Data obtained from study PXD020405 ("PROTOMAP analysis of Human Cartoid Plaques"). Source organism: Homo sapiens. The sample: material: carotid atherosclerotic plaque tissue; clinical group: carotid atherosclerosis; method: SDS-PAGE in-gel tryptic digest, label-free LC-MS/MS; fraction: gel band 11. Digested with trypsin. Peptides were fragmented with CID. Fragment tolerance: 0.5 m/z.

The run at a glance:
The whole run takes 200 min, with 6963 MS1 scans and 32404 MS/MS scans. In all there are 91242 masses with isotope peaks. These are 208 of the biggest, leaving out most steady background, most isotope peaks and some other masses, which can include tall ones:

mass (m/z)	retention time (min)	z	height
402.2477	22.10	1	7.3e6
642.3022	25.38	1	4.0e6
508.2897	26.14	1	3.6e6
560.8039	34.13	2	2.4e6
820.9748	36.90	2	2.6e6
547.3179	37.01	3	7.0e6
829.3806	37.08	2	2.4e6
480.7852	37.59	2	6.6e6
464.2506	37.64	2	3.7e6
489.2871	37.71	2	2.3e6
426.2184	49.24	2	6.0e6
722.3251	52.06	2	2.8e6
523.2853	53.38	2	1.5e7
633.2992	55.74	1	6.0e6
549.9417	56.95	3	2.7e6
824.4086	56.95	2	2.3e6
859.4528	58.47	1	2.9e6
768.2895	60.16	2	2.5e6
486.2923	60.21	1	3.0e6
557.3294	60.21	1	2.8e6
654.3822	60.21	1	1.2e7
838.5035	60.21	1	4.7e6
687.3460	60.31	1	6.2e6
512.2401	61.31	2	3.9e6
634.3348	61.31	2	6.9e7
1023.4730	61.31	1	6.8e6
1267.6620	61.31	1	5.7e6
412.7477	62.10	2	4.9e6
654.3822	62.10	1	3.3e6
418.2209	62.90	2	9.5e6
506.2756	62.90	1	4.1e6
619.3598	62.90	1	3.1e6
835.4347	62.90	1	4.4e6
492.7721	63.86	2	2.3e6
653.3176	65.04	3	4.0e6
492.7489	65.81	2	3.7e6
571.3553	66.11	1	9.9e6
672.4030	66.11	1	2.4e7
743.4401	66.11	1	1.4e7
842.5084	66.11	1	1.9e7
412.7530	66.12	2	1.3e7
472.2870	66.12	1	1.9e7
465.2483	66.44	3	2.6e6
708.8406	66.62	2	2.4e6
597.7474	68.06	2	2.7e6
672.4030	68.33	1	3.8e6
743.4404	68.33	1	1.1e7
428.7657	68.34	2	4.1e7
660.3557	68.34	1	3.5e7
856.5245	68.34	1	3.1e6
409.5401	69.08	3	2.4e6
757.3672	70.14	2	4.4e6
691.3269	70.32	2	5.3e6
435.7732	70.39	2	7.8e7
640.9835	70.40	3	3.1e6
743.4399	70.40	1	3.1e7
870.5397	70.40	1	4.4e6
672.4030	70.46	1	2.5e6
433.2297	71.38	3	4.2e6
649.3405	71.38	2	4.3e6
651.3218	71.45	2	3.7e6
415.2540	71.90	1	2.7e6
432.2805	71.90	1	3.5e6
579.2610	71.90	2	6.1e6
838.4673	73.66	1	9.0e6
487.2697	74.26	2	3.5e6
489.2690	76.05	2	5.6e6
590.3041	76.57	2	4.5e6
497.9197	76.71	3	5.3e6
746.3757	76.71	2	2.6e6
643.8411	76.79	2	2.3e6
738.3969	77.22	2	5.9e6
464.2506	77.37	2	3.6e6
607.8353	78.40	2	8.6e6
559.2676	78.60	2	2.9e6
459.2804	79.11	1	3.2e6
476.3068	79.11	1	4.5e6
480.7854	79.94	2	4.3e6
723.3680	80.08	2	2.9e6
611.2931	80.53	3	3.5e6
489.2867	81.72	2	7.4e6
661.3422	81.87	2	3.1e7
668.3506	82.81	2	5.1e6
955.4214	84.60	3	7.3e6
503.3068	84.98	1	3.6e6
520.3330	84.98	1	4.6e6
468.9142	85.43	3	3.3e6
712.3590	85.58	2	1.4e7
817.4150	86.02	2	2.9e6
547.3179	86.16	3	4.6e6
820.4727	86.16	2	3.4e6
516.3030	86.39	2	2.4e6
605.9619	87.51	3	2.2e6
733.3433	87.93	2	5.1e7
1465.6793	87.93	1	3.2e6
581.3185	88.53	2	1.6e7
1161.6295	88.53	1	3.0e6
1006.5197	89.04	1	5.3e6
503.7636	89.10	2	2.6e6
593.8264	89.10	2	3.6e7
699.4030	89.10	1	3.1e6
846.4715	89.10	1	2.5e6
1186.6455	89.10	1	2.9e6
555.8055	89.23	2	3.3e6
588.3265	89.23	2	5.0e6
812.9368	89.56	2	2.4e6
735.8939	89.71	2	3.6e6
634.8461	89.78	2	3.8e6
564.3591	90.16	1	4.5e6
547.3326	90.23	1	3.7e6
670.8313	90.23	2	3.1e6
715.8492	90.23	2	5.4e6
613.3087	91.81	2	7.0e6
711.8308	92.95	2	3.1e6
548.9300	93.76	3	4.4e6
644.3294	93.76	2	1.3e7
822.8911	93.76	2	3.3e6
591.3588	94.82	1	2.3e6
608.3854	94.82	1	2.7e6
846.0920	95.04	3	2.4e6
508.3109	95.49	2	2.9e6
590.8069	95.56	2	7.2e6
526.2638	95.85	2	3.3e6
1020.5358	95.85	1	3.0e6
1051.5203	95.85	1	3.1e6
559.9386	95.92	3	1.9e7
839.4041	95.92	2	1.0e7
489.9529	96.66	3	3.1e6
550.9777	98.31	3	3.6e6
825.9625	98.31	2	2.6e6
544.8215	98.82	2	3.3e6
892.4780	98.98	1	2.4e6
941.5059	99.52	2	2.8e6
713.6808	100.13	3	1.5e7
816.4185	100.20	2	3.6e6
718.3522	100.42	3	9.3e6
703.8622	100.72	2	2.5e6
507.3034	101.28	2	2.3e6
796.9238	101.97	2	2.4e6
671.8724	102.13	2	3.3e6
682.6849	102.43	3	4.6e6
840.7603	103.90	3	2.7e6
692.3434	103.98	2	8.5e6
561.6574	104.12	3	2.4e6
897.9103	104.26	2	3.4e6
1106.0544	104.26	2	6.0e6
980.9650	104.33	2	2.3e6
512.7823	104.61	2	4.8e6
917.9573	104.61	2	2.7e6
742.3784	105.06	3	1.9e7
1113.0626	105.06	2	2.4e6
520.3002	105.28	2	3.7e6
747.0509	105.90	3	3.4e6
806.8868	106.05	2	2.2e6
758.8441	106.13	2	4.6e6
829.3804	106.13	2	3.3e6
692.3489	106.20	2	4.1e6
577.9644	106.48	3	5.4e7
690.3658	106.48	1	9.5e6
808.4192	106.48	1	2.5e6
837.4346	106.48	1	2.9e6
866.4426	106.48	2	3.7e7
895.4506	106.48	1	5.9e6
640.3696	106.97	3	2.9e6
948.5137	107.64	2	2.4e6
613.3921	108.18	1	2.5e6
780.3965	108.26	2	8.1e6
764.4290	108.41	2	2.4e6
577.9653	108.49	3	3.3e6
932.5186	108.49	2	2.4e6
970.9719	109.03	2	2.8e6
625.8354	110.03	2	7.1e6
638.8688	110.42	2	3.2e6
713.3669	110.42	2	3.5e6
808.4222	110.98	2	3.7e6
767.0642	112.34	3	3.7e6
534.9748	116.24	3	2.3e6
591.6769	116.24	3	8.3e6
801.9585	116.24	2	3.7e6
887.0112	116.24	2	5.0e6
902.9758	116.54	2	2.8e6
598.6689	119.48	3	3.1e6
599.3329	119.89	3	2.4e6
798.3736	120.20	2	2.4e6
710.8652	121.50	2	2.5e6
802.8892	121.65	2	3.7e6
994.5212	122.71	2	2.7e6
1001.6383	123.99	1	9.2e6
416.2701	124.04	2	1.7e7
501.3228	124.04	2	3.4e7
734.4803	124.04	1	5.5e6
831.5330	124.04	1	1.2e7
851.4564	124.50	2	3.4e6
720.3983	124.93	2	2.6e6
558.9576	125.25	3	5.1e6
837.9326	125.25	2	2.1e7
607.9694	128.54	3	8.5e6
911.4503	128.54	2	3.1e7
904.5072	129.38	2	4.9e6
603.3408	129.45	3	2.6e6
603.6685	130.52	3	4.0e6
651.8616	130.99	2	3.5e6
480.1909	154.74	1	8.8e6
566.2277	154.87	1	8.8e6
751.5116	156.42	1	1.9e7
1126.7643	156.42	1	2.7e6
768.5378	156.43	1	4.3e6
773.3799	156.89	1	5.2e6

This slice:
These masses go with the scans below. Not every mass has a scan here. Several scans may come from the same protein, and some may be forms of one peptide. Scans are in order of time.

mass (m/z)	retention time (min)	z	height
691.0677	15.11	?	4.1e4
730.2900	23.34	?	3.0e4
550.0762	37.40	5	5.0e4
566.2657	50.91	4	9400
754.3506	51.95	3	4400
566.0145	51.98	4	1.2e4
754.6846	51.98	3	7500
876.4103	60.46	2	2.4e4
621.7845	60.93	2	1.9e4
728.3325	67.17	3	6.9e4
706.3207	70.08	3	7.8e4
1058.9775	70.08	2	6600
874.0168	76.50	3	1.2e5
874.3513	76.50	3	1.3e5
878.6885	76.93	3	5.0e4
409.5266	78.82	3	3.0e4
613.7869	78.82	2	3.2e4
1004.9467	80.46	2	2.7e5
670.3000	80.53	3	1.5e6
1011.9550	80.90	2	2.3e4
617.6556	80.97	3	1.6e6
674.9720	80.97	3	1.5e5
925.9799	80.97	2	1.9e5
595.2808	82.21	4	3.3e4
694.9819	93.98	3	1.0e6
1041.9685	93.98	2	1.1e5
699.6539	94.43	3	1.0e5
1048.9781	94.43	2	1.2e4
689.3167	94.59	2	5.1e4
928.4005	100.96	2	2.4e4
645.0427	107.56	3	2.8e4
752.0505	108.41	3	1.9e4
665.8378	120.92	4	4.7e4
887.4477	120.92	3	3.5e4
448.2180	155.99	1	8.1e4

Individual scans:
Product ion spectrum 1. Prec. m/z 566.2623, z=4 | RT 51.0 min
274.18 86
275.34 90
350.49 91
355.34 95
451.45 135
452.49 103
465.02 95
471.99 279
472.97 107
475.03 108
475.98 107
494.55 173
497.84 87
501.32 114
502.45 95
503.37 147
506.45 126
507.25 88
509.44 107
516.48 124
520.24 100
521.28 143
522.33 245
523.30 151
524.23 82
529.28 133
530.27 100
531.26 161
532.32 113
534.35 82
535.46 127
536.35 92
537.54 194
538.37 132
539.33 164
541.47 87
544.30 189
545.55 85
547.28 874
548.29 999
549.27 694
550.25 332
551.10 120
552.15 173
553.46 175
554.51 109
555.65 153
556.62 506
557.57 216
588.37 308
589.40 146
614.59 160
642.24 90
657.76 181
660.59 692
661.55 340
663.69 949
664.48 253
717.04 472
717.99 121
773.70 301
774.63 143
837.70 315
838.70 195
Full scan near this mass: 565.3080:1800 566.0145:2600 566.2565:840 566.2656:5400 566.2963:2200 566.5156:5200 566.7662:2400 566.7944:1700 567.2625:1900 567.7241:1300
Identified fragments: 275.34 y2, 588.37 y5, 663.69 y16^3, 717.04 y17^3, 274.18 b2, 520.24 b4, 660.59 b10^2, 773.70 b12^2, 837.70 b13^2, 589.40 y5+i
ID: LC[+57.0215]M[+15.9949]VRPC[+57.0215]EQ[+0.9840]EPEQPTDKK
Posterior probability: 35%
Runners-up: LC[+57.0215]M[+15.9949]VRPC[+57.0215]EQEPEQPTDKK isolated at M+1 - 30%; LC[+57.0215]M[+15.9949]VRPC[+57.0215]EQEPEQ[+0.9840]PTDKK - 10%

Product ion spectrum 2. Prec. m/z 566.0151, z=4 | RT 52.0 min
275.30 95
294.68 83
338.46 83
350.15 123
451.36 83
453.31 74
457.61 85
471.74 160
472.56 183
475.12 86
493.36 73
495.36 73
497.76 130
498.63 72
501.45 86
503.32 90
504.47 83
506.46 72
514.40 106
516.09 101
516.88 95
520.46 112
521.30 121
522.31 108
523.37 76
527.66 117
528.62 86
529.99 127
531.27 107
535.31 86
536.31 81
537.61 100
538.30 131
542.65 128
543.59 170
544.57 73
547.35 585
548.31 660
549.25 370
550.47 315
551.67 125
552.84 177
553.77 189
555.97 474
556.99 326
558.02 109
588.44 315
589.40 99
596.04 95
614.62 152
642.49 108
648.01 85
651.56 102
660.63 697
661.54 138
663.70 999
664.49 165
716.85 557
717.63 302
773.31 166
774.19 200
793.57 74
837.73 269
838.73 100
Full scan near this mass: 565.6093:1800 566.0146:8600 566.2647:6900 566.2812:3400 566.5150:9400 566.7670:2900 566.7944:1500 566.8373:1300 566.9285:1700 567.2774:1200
Identified fragments: 275.30 y2, 588.44 y5, 793.57 y13^2, 663.70 y16^3, 716.85 y17^3, 596.04 b9^2, 660.63 b10^2, 837.73 b13^2, 773.31 b6 or b12^2, 589.40 y5+i
ID: LC[+57.0215]M[+15.9949]VRPC[+57.0215]EQEPEQPTDKK
Posterior probability: 99%

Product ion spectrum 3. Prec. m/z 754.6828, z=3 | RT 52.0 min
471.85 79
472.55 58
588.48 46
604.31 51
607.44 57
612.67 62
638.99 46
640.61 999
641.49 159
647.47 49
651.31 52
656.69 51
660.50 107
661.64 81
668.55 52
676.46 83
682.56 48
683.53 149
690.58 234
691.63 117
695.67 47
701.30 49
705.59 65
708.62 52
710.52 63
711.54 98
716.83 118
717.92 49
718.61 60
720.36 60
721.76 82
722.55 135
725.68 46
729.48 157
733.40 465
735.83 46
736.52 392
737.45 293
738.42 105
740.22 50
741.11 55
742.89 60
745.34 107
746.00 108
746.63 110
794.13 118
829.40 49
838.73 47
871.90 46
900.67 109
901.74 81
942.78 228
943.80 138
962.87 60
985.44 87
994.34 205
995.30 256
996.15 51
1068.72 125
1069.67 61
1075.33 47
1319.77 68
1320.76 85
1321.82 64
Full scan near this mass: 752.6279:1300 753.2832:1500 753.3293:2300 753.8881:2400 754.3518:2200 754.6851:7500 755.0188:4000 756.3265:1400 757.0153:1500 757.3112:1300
Identified fragments: 588.48 y5, 471.85 y8^2, 794.13 y13^2, 871.90 y14^2, 995.30 y16^2, 676.46 b5, 994.34 b16^2, 736.52 y12-H2O^2, 985.44 b16-H2O^2, 745.34 y12^2 or a6
ID: LC[+57.0215]M[+15.9949]VRPC[+57.0215]EQ[+0.9840]EPEQPTDKK
Posterior probability: 45%
Runners-up: LC[+57.0215]M[+15.9949]VRPC[+57.0215]EQEPEQPTDKK isolated at M+1 - 25%; LC[+57.0215]M[+15.9949]VRPC[+57.0215]EQEPEQ[+0.9840]PTDKK - 25%

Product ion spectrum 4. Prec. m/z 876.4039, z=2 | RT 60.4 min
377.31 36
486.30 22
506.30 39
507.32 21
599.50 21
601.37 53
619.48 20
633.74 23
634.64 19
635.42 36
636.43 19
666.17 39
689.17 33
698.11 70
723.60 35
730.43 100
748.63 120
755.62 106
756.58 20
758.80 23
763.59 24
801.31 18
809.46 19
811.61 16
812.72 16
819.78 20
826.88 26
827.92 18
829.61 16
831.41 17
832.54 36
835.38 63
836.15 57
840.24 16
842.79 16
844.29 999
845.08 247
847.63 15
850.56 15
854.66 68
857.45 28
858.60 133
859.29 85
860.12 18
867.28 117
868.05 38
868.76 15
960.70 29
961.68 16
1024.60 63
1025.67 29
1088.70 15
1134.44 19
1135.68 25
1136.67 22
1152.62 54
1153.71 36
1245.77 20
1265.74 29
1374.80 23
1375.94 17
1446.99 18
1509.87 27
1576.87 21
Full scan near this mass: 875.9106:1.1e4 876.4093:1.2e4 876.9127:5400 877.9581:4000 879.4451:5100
Identified fragments: 377.31 y3, 506.30 y4, 635.42 y5, 763.59 y6, 1024.60 y8, 1152.62 y9, 1265.74 y10, 698.11 y11^2, 1509.87 y12, 755.62 y12^2, 486.30 b4, 599.50 b5, 1245.77 b10, 1374.80 b11, 1576.87 b13, 1135.68 y9-NH3, 867.28 precursor-H2O^2, 636.43 y5+i, 1025.67 y8+i, 1136.67 y9-NH3+i, 1153.71 y9+i, 1375.94 b11+i
ID: LQDEIQNM[+15.9949]KEEMAR isolated at M+1
Posterior probability: 75%
Runners-up: LQDEIQ[+0.9840]NM[+15.9949]KEEMAR - 5%

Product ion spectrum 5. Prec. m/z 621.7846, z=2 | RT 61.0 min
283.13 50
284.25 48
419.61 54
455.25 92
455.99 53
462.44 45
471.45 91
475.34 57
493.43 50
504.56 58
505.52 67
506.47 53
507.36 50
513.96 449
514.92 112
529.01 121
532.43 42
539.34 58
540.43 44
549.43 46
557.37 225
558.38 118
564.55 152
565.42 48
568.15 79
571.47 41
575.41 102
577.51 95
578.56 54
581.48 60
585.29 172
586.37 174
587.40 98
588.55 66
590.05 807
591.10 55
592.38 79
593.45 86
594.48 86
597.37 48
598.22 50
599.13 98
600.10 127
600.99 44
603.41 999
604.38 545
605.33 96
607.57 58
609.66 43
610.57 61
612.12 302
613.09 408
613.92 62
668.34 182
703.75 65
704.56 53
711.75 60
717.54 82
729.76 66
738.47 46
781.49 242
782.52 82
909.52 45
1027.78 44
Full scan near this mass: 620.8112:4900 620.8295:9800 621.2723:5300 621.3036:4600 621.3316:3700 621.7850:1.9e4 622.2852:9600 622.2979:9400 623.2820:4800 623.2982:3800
Identified fragments: 539.34 y4, 668.34 y5, 781.49 y6, 909.52 y7, 455.25 y7^2, 529.01 y8^2, 564.55 y9^2, 462.44 b4, 575.41 b5, 557.37 b5-H2O, 613.09 precursor-H2O^2, 782.52 y6+i
ID: DAFKIEC[+57.0215]M[+15.9949]GR
Posterior probability: 99%

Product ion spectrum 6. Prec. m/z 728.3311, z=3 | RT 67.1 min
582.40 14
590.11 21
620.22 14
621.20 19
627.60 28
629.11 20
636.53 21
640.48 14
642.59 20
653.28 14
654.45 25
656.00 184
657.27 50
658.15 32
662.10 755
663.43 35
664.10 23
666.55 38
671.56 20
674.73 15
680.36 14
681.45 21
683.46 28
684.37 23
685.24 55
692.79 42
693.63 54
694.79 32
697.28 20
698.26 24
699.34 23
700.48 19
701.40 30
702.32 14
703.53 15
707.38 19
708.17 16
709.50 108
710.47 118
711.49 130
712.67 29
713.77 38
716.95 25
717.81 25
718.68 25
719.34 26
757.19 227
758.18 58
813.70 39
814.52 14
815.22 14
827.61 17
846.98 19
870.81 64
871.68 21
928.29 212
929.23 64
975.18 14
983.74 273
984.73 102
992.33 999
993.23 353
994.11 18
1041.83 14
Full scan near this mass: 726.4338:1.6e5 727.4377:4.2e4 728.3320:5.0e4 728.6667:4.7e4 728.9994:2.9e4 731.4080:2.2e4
Identified fragments: nothing assigned
ID: no confident match

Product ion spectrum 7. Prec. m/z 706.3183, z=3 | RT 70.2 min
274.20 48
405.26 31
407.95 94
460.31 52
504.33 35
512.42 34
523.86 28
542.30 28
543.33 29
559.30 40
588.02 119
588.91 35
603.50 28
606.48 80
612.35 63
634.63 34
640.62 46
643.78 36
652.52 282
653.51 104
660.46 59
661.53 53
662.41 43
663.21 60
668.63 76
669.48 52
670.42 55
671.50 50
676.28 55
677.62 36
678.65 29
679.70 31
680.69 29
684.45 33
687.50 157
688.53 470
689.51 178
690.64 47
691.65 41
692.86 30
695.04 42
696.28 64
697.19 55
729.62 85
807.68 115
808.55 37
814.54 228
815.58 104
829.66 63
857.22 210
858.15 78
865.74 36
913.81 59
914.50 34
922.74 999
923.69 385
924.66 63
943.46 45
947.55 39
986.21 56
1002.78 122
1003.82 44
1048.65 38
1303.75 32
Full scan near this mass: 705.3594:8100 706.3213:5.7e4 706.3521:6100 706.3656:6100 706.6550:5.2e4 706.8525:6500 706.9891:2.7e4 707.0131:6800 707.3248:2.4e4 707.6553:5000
Identified fragments: 460.31 y4, 814.54 y7, 407.95 y7^2, 943.46 y8, 729.62 y12^2, 807.68 y13^2, 857.22 y14^2, 922.74 y15^2, 1002.78 y16^2, 274.20 b2, 405.26 b3, 504.33 b4, 660.46 b5, 523.86 b8^2, 588.02 b9^2, 1303.75 b10, 652.52 b10^2, 829.66 b13^2, 986.21 b16^2, 815.58 y7+i
ID: LC[+57.0215]MVRPC[+57.0215]EQEPEQPTDK
Posterior probability: 99%

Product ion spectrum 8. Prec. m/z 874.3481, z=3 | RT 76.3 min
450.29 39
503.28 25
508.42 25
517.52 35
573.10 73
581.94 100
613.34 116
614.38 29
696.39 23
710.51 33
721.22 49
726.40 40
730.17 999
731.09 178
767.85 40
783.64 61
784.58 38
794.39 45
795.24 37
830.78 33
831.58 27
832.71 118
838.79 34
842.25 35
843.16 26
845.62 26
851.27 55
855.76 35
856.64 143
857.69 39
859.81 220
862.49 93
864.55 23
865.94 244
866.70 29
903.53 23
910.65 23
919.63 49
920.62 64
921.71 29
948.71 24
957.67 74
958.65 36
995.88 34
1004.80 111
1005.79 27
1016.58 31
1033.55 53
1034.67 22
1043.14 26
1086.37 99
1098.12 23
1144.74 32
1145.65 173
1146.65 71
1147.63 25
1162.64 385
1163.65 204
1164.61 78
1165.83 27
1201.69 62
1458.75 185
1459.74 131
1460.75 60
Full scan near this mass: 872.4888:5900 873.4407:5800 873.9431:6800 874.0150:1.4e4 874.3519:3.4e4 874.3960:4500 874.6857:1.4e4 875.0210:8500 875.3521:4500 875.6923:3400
Identified fragments: 450.29 y3, 613.34 y4, 726.40 y5, 783.64 y6, 957.67 y8, 1201.69 y10, 1458.75 y12, 730.17 y12^2, 794.39 y13^2, 851.27 y14^2, 920.62 b8, 1033.55 b9, 1162.64 b10, 581.94 b10^2, 710.51 b12^2, 832.71 b14^2, 919.63 b16^2, 1004.80 b18^2, 1086.37 b19^2, 903.53 b8-NH3, 1016.58 b9-NH3, 1144.74 b10-H2O, 1145.65 b10-NH3, 614.38 y4+i, 784.58 y6+i, 921.71 b8+i, 958.65 y8+i, 1034.67 b9+i, 1146.65 b10-NH3+i, 1163.65 b10+i, 1459.74 y12+i
ID: QRGESC[+57.0215]SDLEPC[+57.0215]DESSGLYC[+57.0215]DR isolated at M+1
Posterior probability: 80%
Runners-up: Q[+0.9840]RGESC[+57.0215]SDLEPC[+57.0215]DESSGLYC[+57.0215]DR - 5%

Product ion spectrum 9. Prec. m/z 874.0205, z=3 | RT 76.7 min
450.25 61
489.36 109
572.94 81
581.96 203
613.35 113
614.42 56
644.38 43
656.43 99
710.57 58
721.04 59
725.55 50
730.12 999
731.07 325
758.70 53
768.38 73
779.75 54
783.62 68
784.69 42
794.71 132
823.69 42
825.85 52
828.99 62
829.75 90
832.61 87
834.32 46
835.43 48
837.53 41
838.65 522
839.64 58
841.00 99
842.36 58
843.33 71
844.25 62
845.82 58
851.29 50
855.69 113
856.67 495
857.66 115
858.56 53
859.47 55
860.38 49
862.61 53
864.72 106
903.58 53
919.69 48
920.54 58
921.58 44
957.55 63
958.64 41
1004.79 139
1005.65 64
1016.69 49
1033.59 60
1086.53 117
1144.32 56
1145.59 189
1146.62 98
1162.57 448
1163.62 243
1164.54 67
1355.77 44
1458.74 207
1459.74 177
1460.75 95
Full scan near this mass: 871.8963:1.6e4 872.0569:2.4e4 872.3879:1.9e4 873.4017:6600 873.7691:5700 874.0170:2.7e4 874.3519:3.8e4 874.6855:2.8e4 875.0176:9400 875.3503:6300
Identified fragments: 450.25 y3, 613.35 y4, 783.62 y6, 957.55 y8, 1086.53 y9, 1458.74 y12, 730.12 y12^2, 794.71 y13^2, 920.54 b8, 1033.59 b9, 1162.57 b10, 581.96 b10^2, 710.57 b12^2, 832.61 b14^2, 919.69 b16^2, 1004.79 b18^2, 1145.59 b10-NH3, 614.42 y4+i, 784.69 y6+i, 958.64 y8+i, 1146.62 b10-NH3+i, 1163.62 b10+i, 1459.74 y12+i
ID: QRGESC[+57.0215]SDLEPC[+57.0215]DESSGLYC[+57.0215]DR
Posterior probability: 90%

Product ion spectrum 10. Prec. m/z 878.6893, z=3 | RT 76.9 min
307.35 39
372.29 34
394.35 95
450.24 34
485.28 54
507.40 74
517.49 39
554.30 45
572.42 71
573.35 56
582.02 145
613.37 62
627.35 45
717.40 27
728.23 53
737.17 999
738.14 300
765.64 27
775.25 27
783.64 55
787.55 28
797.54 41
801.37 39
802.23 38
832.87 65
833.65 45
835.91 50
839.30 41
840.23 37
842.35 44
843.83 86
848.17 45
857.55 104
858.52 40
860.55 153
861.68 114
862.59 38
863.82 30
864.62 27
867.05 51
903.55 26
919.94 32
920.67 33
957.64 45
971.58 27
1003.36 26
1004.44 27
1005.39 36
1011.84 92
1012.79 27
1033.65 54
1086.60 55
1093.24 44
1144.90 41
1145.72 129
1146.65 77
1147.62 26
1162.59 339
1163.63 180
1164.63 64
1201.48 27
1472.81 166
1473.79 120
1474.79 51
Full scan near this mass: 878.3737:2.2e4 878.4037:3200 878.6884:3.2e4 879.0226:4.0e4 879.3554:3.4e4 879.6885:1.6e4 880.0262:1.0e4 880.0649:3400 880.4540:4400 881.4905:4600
Identified fragments: 450.24 y3, 613.37 y4, 307.35 y4^2, 783.64 y6, 957.64 y8, 1086.60 y9, 1472.81 y12, 737.17 y12^2, 1033.65 b9, 517.49 b9^2, 1162.59 b10, 582.02 b10^2, 717.40 b12^2, 1011.84 b18^2, 1093.24 b19^2, 787.55 b7-H2O, 394.35 b7-H2O^2, 903.55 b8-NH3, 1145.72 b10-NH3, 1146.65 b10-NH3+i, 1163.63 b10+i, 1473.79 y12+i
ID: QRGESC[+57.0215]SDLEPC[+71.0371]DESSGLYC[+57.0215]DR
Posterior probability: 40%

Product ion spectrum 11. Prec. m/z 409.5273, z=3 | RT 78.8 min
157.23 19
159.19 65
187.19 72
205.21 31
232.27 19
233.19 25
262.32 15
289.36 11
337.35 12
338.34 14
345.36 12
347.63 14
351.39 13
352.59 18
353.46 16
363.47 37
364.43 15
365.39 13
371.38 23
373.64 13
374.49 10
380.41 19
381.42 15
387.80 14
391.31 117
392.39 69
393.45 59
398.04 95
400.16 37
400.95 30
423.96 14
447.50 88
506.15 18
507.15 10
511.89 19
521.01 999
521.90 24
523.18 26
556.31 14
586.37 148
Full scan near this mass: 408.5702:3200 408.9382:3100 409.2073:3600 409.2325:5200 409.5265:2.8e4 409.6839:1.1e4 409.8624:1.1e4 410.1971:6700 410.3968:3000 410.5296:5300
Compared with scan 5, this peptide measures about 15.99 Da lighter. Moved by the same mass, divided by the ion's charge: that scan's y4 to 523.18, y7^2 to 447.50, y8^2 to 521.01.
Identified fragments: 363.47 y3, 523.18 y4, 447.50 y7^2, 521.01 y8^2, 187.19 b2, 159.19 a2
ID: DAFKIEC[+57.0215]MGR
Posterior probability: 99%

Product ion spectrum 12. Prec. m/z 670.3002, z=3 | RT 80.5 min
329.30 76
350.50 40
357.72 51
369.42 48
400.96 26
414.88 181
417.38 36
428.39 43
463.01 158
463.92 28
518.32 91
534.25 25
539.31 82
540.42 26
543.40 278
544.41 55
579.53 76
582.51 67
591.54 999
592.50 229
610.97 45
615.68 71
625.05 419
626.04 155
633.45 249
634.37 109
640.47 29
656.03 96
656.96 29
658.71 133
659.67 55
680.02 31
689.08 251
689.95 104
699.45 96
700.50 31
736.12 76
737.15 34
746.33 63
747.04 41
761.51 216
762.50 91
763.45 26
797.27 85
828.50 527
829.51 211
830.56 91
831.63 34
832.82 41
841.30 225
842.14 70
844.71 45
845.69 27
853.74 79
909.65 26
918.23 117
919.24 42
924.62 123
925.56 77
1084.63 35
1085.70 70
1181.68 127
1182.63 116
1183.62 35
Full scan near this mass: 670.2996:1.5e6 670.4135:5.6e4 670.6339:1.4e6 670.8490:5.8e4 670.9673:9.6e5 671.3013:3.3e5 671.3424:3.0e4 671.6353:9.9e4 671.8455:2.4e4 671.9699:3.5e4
Identified fragments: 417.38 y3, 518.32 y4, 633.45 y5, 761.51 y6, 924.62 y7, 463.01 y7^2, 1084.63 y8, 1181.68 y9, 591.54 y9^2, 656.03 y10^2, 736.12 y11^2, 841.30 y13^2, 329.30 b3, 539.31 b5, 699.45 b6, 828.50 b7, 414.88 b7^2, 1085.70 b9, 625.05 b10^2, 689.08 b11^2, 746.33 b12^2, 797.27 b13^2, 918.23 b15^2, 540.42 b5+i, 634.37 y5+i, 700.50 b6+i, 762.50 y6+i, 829.51 b7+i, 1182.63 y9+i
ID: DGRPLC[+57.0215]EPC[+57.0215]YQDTLER
Posterior probability: 99%

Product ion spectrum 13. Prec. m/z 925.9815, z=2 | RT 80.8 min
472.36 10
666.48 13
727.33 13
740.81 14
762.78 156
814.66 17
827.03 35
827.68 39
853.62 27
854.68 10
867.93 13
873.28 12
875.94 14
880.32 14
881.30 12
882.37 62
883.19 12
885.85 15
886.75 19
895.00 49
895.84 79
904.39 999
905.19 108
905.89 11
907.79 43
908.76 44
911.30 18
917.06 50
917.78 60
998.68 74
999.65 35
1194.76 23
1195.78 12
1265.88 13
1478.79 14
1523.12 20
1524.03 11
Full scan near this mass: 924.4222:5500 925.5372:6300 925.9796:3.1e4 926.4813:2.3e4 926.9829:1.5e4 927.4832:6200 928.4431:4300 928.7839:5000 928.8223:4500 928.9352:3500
Identified fragments: 998.68 y9, 762.78 y15^2, 827.03 y16^2, 853.62 b9, 1523.12 b15, 1194.76 y11-NH3, 917.06 precursor-H2O^2, 854.68 b9+i, 999.65 y9+i, 1195.78 y11-NH3+i
ID: TPEAGLAGRPSPWTTPGR
Posterior probability: 90%

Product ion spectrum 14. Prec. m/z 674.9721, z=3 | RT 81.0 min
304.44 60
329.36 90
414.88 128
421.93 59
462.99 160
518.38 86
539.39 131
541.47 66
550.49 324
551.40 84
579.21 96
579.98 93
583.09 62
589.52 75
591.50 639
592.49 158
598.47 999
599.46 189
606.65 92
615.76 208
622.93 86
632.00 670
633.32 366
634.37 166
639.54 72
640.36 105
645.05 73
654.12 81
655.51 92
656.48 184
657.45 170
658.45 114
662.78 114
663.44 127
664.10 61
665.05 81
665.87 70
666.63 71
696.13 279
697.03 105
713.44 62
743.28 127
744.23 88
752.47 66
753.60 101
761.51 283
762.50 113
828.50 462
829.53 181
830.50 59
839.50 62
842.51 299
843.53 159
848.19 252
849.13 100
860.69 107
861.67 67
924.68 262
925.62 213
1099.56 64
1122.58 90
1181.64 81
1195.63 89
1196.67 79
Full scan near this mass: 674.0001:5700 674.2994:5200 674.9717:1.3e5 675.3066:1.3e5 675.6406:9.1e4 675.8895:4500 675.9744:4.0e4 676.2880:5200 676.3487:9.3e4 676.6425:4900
Compared with scan 12, this peptide measures about 14.02 Da heavier. Recurring here: that scan's b5, y4, y5, y6, y7, y7^2, y9 and y9^2. Moved by the same mass, divided by the ion's charge: that scan's b6 to 713.44, b7 to 842.51, b7^2 to 421.93, b9 to 1099.56, b10^2 to 632.00.
Identified fragments: 304.44 y2, 518.38 y4, 633.32 y5, 761.51 y6, 924.68 y7, 462.99 y7^2, 1181.64 y9, 591.50 y9^2, 848.19 y13^2, 329.36 b3, 539.39 b5, 713.44 b6, 842.51 b7, 421.93 b7^2, 1099.56 b9, 550.49 b9^2, 632.00 b10^2, 696.13 b11^2, 753.60 b12^2, 860.69 b14^2, 541.47 b9-H2O^2, 622.93 b10-H2O^2, 634.37 y5+i, 762.50 y6+i, 843.53 b7+i
ID: DGRPLC[+71.0371]EPC[+57.0215]YQDTLER
Posterior probability: 90%

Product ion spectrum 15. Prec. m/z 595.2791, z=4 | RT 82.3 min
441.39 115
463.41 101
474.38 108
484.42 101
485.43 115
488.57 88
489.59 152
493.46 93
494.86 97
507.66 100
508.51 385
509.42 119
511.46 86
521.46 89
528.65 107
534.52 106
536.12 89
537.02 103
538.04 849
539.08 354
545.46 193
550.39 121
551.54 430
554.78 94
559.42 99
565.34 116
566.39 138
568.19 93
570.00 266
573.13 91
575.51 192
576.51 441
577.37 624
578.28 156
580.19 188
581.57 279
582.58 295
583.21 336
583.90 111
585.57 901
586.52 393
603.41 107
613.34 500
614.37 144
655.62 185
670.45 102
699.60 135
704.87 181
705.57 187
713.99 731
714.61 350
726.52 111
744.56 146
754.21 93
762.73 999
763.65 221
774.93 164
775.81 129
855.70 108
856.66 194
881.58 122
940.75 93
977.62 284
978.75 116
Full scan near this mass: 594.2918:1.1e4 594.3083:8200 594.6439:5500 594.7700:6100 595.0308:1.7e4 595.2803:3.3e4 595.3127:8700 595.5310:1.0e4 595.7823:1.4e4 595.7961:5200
Identified fragments: 881.58 y6, 655.62 y10^2, 704.87 y11^2, 762.73 y12^2, 551.54 y13^3, 940.75 y15^2, 713.99 y17^3, 613.34 b5, 485.43 b8^2, 585.57 b10^2, 699.60 b12^2, 576.51 b10-H2O^2, 614.37 b5+i
ID: THMQDLKDVTNNVHYENYR isolated at M+1
Posterior probability: 35%
Runners-up: THMQDLKDVTNN[+0.9840]VHYENYR - 30%; THMQDLKDVTN[+0.9840]NVHYENYR - 20%

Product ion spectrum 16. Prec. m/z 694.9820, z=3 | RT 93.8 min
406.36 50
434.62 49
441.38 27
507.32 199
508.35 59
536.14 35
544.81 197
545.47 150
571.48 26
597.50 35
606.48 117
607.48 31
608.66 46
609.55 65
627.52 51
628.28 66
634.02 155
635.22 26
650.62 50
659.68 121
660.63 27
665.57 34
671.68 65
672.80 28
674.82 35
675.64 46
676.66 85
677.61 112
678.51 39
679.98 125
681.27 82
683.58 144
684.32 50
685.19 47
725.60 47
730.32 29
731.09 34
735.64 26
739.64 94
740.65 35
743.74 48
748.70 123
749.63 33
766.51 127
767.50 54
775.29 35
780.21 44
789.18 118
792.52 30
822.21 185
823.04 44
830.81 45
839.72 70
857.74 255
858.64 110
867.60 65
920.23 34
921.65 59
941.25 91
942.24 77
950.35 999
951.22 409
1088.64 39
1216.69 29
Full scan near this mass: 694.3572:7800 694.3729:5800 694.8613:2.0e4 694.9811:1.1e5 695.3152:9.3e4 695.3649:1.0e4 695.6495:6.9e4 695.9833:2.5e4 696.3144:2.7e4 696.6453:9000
Identified fragments: 406.36 y3, 507.32 y4, 606.48 y5, 766.51 y6, 867.60 y7, 679.98 y11^2, 748.70 y12^2, 822.21 y13^2, 857.74 y14^2, 921.65 y15^2, 950.35 y16^2, 634.02 y16^3, 441.38 b5, 725.60 b7, 1216.69 b11, 659.68 b12^2, 789.18 b14^2, 839.72 b15^2, 941.25 y16-H2O^2, 739.64 b13^2 or y12-H2O^2, 508.35 y4+i, 607.48 y5+i, 767.50 y6+i
ID: ALGQAFHPSC[+57.0215]FTC[+57.0215]VTC[+57.0215]AR
Posterior probability: 99%

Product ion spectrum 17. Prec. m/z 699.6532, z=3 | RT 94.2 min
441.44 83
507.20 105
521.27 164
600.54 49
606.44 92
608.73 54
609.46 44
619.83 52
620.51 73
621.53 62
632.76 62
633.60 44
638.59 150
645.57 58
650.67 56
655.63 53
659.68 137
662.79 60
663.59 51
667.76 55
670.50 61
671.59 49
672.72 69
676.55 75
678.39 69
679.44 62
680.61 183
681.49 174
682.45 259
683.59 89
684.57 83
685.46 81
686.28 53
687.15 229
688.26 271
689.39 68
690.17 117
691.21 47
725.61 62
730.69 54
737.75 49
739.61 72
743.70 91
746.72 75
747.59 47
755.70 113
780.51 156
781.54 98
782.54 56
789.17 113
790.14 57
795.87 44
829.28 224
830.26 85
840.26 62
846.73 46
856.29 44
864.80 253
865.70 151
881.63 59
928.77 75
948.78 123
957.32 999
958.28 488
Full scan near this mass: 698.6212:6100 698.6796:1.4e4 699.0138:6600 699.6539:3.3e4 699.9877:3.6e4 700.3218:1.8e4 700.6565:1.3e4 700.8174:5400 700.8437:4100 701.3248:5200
Relative to scan 16, this peptide measures about 14.01 Da heavier. The peaks in common include scan 16's b7, b12^2, y4 and y5. Moved by the same mass, divided by the ion's charge: scan 16's y6 to 780.51, y11^2 to 687.15, y12^2 to 755.70, y13^2 to 829.28, y14^2 to 864.80.
Identified fragments: 507.20 y4, 606.44 y5, 780.51 y6, 687.15 y11^2, 755.70 y12^2, 829.28 y13^2, 864.80 y14^2, 957.32 y16^2, 725.61 b7, 659.68 b12^2, 441.44 b5 or y7^2, 638.59 y10^2 or y16^3, 781.54 y6+i
ID: ALGQAFHPSC[+57.0215]FTC[+71.0371]VTC[+57.0215]AR
Posterior probability: 90%

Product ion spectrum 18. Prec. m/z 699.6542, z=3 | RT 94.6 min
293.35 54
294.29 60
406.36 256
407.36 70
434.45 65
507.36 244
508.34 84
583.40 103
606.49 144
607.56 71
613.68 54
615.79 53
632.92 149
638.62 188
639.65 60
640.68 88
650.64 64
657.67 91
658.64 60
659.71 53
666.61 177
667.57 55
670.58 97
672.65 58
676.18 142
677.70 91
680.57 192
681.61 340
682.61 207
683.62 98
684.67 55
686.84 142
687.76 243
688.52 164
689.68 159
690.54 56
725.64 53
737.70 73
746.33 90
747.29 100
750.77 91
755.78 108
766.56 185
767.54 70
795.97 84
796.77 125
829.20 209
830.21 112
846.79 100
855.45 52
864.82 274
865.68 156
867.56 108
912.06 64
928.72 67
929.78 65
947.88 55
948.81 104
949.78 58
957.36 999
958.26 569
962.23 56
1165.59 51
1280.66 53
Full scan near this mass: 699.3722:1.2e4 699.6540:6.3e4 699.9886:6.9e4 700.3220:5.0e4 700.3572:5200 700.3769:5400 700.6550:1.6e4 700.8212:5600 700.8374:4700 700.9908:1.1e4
The same precursor as scan 17 and at about the same time. A modification may sit on another residue here, which would move the fragments between the two sites. The peaks in common include scan 17's b7, y4, y5, y11^2, y12^2, y13^2, y14^2 and y16^2.
Identified fragments: 406.36 y3, 507.36 y4, 606.49 y5, 766.56 y6, 867.56 y7, 434.45 y7^2, 686.84 y11^2, 755.78 y12^2, 829.20 y13^2, 864.82 y14^2, 928.72 y15^2, 957.36 y16^2, 676.18 y17^3, 725.64 b7, 666.61 b12^2, 795.97 b14^2, 846.79 b15^2, 962.23 b17^2, 657.67 b12-H2O^2, 638.62 y10^2 or y16^3, 407.36 y3+i, 508.34 y4+i, 607.56 y5+i, 767.54 y6+i
ID: ALGQAFHPSC[+71.0371]FTC[+57.0215]VTC[+57.0215]AR
Posterior probability: 70%

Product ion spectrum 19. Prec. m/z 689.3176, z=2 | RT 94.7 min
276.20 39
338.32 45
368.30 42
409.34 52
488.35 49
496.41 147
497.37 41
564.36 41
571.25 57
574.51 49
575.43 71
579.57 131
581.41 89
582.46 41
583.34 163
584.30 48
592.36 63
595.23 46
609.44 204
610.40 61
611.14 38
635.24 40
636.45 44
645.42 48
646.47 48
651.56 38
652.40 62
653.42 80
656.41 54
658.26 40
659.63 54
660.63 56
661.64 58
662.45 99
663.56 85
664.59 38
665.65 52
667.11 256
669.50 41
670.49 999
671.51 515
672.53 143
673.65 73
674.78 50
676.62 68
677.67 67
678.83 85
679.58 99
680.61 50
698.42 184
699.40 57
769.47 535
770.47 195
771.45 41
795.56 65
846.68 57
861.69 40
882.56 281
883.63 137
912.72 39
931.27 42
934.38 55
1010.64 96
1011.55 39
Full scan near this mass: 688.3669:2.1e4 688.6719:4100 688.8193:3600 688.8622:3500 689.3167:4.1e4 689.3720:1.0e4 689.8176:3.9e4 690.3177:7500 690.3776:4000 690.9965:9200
Identified fragments: 338.32 y2, 409.34 y3, 583.34 y4, 698.42 y5, 769.47 y6, 882.56 y7, 1010.64 y8, 579.57 y9^2, 368.30 b3, 496.41 b4, 609.44 b5, 795.56 b7, 592.36 b5-NH3, 662.45 b6-H2O, 581.41 a5, 497.37 b4+i, 584.30 y4+i, 610.40 b5+i, 699.40 y5+i, 770.47 y6+i, 883.63 y7+i, 1011.55 y8+i
ID: YGFQIADC[+71.0371]AYR
Posterior probability: 90%

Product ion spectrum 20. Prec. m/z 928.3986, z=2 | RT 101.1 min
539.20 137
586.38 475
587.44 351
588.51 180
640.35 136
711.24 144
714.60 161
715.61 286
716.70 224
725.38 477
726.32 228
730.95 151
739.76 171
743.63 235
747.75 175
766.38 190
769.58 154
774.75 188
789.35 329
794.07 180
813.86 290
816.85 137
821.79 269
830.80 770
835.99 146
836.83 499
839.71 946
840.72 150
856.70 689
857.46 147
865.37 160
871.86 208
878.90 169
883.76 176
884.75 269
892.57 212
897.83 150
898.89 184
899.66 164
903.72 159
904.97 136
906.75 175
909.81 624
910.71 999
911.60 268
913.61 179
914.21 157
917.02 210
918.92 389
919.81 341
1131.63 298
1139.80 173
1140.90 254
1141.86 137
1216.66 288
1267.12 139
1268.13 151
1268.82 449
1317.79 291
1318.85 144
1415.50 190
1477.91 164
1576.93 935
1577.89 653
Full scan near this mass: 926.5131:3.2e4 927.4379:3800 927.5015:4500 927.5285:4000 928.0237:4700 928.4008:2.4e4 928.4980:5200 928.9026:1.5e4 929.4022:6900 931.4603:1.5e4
Compared with scan 16, the neutral mass is about 227.14 Da lighter. Recurring here: scan 16's b7, b11, b14^2 and b15^2. Shifted by that mass, divided by the ion's charge: scan 16's y6 to 539.20 (y4 here), y7 to 640.35 (y5 here), y16^2 to 836.83 (y14^2 here).
Identified fragments: 539.20 y4, 640.35 y5, 1131.63 y9, 1268.82 y10, 1415.50 y11, 836.83 y14^2, 725.38 b7, 909.81 b9, 1216.66 b11, 1317.79 b12, 1477.91 b13, 1576.93 b14, 789.35 b14^2, 839.71 b15^2, 892.57 b9-NH3, 918.92 precursor-H2O^2, 726.32 b7+i, 1318.85 b12+i, 1577.89 b14+i
ID: ALGQAFHPSC[+57.0215]FTC[+57.0215]VTC[+57.0215]
Posterior probability: 99%

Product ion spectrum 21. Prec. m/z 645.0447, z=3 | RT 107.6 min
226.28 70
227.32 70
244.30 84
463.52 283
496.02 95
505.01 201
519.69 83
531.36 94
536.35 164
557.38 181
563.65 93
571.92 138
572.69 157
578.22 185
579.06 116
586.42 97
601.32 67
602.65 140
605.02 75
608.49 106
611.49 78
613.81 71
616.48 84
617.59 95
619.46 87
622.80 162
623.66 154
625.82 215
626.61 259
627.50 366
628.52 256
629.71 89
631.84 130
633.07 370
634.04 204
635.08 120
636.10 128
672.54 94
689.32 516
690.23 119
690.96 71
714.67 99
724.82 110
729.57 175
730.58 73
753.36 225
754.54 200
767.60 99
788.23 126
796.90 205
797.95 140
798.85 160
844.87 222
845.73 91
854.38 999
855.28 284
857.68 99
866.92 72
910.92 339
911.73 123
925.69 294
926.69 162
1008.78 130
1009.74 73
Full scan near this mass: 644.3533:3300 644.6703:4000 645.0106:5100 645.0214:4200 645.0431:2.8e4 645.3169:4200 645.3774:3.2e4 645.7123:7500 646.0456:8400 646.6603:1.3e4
Identified fragments: nothing assigned
ID: no reliable match

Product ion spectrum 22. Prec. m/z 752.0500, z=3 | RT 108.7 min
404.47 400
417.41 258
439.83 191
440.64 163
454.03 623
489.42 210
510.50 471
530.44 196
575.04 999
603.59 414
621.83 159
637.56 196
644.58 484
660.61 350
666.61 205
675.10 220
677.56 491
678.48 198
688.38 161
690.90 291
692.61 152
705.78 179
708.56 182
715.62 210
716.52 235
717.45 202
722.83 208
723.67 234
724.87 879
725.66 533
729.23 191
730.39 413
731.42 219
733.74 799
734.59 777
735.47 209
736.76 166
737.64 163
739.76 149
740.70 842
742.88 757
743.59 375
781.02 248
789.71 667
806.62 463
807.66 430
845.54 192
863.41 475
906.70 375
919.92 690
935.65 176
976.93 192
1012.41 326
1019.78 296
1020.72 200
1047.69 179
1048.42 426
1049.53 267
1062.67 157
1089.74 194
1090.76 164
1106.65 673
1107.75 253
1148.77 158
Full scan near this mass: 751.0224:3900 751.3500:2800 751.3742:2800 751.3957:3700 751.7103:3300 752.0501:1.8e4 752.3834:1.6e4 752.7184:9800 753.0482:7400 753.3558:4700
Identified fragments: nothing assigned
ID: no confident match

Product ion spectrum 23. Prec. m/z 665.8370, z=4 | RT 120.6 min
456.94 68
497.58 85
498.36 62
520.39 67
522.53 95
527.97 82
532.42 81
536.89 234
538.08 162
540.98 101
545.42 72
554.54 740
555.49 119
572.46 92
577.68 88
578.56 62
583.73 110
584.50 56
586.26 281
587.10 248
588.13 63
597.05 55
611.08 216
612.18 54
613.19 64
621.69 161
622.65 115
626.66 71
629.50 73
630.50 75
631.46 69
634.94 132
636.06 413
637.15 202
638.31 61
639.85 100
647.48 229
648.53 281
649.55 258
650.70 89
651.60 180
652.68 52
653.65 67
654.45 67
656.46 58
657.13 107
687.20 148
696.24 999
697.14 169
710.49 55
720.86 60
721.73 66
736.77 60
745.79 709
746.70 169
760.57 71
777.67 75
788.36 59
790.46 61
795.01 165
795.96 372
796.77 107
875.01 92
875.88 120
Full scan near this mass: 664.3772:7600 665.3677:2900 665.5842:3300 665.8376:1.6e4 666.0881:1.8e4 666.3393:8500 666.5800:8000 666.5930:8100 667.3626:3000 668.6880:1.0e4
Identified fragments: nothing assigned
ID: not identified

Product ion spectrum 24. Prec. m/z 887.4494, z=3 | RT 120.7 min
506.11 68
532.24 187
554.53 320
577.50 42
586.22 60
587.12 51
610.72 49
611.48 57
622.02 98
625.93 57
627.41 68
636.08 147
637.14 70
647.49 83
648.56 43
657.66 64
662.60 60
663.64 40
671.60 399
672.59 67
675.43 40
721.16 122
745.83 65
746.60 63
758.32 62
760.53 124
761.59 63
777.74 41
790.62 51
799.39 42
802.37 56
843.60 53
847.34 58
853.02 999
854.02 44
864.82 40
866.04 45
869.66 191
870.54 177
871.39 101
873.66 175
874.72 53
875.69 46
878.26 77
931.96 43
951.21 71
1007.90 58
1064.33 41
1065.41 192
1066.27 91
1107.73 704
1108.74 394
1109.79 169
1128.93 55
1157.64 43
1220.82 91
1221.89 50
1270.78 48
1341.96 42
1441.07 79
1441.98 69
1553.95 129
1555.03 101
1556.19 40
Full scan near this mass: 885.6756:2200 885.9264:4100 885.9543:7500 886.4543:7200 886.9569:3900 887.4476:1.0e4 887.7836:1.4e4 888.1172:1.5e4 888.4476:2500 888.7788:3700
Identified fragments: 647.49 y7, 760.53 y8, 873.66 y9, 1107.73 y11, 554.53 y11^2, 1220.82 y12, 745.83 y15^2, 1064.33 y20^2, 1128.93 y21^2, 799.39 b6, 1270.78 b10, 636.08 b10^2, 671.60 b11^2, 721.16 b12^2, 1553.95 b13, 777.74 b13^2, 951.21 b16^2, 1007.90 b17^2, 1065.41 b18^2, 648.56 y7+i, 761.59 y8+i, 874.72 y9+i, 1108.74 y11+i, 1221.89 y12+i, 1555.03 b13+i
ID: TC[+71.0371]EEHQLC[+57.0215]VVAVLPHILDTGAAGR
Posterior probability: 70%

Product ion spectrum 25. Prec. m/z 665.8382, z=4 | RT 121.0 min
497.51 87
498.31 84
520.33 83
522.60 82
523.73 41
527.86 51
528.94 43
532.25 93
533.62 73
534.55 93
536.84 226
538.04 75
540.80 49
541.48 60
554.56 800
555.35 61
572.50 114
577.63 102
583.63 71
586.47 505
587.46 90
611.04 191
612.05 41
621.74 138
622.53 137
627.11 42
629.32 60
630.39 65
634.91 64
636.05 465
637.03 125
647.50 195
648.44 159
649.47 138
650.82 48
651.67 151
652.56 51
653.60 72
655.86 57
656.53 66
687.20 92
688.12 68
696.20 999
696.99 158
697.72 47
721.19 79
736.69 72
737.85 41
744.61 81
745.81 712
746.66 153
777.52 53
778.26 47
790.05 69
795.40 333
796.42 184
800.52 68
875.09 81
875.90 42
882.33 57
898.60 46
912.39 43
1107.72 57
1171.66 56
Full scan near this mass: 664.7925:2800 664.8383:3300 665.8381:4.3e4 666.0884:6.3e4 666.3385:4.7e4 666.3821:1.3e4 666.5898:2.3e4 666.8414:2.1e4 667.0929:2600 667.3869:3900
Identified fragments: 532.25 y6, 647.50 y7, 1107.72 y11, 554.56 y11^2, 611.04 y12^2, 696.20 y14^2, 745.81 y15^2, 795.40 y16^2, 875.09 y17^2, 621.74 y18^3, 912.39 b7, 536.84 b8^2, 1171.66 b9, 586.47 b9^2, 636.05 b10^2, 721.19 b12^2, 777.52 b13^2, 630.39 y7-NH3, 651.67 y13-H2O^2, 687.20 y14-H2O^2
ID: TC[+71.0371]EEHQLC[+57.0215]VVAVLPHILDTGAAGR
Posterior probability: 35%

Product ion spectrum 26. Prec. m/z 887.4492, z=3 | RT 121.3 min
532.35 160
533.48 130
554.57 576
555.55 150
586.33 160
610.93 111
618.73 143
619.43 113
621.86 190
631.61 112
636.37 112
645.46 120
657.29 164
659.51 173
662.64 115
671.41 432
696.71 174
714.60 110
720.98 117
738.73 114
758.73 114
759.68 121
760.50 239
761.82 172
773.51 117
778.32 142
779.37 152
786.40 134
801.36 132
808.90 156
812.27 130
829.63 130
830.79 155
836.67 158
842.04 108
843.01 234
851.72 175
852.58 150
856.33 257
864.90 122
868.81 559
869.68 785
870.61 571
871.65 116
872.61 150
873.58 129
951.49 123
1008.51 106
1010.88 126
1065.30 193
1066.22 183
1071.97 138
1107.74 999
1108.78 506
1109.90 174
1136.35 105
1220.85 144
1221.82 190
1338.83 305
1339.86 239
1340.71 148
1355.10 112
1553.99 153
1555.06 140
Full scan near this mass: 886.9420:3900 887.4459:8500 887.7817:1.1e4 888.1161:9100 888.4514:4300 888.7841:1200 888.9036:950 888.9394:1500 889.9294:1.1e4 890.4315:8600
Identified fragments: 532.35 y6, 760.50 y8, 1107.74 y11, 554.57 y11^2, 1220.85 y12, 610.93 y12^2, 657.29 b5, 586.33 b9^2, 671.41 b11^2, 720.98 b12^2, 1553.99 b13, 1065.30 b18^2, 1108.78 y11+i, 1555.06 b13+i
ID: TC[+57.0215]EEHQLC[+71.0371]VVAVLPHILDTGAAGR
Posterior probability: 30%

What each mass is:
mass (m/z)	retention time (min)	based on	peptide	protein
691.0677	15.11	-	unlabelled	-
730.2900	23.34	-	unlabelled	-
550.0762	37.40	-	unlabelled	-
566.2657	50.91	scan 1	LC[+57.0215]M[+15.9949]VRPC[+57.0215]EQ[+0.9840]EPEQPTDKK (only a guess)	CCN3, if the peptide is right
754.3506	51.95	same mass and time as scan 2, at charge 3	LC[+57.0215]M[+15.9949]VRPC[+57.0215]EQEPEQPTDKK	CCN3
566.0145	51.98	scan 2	LC[+57.0215]M[+15.9949]VRPC[+57.0215]EQEPEQPTDKK	CCN3
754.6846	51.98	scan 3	LC[+57.0215]M[+15.9949]VRPC[+57.0215]EQ[+0.9840]EPEQPTDKK (modification uncertain)	CCN3
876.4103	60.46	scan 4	LQDEIQNM[+15.9949]KEEMAR isolated at M+1 (uncertain)	VIM, if the peptide is right
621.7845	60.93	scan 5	DAFKIEC[+57.0215]M[+15.9949]GR	FBLIM1
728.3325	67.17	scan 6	unlabelled	-
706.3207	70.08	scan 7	LC[+57.0215]MVRPC[+57.0215]EQEPEQPTDK	CCN3
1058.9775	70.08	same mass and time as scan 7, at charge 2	LC[+57.0215]MVRPC[+57.0215]EQEPEQPTDK	CCN3
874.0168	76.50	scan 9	QRGESC[+57.0215]SDLEPC[+57.0215]DESSGLYC[+57.0215]DR	CCN3
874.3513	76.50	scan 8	QRGESC[+57.0215]SDLEPC[+57.0215]DESSGLYC[+57.0215]DR isolated at M+1 (uncertain)	CCN3
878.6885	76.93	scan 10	QRGESC[+57.0215]SDLEPC[+71.0371]DESSGLYC[+57.0215]DR (only a guess)	CCN3, if the peptide is right
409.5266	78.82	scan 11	DAFKIEC[+57.0215]MGR	FBLIM1
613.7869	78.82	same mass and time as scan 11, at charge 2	DAFKIEC[+57.0215]MGR	FBLIM1
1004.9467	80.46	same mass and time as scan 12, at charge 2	DGRPLC[+57.0215]EPC[+57.0215]YQDTLER	FBLIM1
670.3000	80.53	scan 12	DGRPLC[+57.0215]EPC[+57.0215]YQDTLER	FBLIM1
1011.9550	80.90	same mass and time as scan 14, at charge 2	DGRPLC[+71.0371]EPC[+57.0215]YQDTLER	FBLIM1
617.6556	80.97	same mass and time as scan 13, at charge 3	TPEAGLAGRPSPWTTPGR	FBLIM1
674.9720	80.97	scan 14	DGRPLC[+71.0371]EPC[+57.0215]YQDTLER	FBLIM1
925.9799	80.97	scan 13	TPEAGLAGRPSPWTTPGR	FBLIM1
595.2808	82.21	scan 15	THMQDLKDVTNNVHYENYR isolated at M+1 (modification uncertain)	SEPTIN7
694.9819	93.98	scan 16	ALGQAFHPSC[+57.0215]FTC[+57.0215]VTC[+57.0215]AR	FBLIM1
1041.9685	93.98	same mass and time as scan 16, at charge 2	ALGQAFHPSC[+57.0215]FTC[+57.0215]VTC[+57.0215]AR	FBLIM1
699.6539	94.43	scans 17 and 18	ALGQAFHPSC[+57.0215]FTC[+71.0371]VTC[+57.0215]AR	FBLIM1
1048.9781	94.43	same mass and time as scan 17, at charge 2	ALGQAFHPSC[+57.0215]FTC[+71.0371]VTC[+57.0215]AR	FBLIM1
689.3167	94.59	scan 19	YGFQIADC[+71.0371]AYR	ISLR
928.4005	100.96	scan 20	ALGQAFHPSC[+57.0215]FTC[+57.0215]VTC[+57.0215]	FBLIM1
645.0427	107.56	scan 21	unlabelled	-
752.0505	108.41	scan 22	unlabelled	-
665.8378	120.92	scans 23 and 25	TC[+71.0371]EEHQLC[+57.0215]VVAVLPHILDTGAAGR (only a guess)	PDIA6, if the peptide is right
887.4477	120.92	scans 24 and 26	TC[+71.0371]EEHQLC[+57.0215]VVAVLPHILDTGAAGR (uncertain)	PDIA6, if the peptide is right
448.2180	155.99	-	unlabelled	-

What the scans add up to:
- Scans 2, 3, 7, 8 and 9: 3 peptides of CCN family member 3 (CCN3, P48745). These scans cover residues 70-91 and 243-260 of its 357 residues. Scans 1 and 10 may belong here too.
- Scans 5, 11, 12, 13, 14, 16, 17 and 20: 5 peptides of Filamin-binding LIM protein 1 (FBLIM1, Q8WUP2). These scans cover residues 51-68, 227-242, 257-274 and 317-326 of its 373 residues. Scan 18 may belong here too.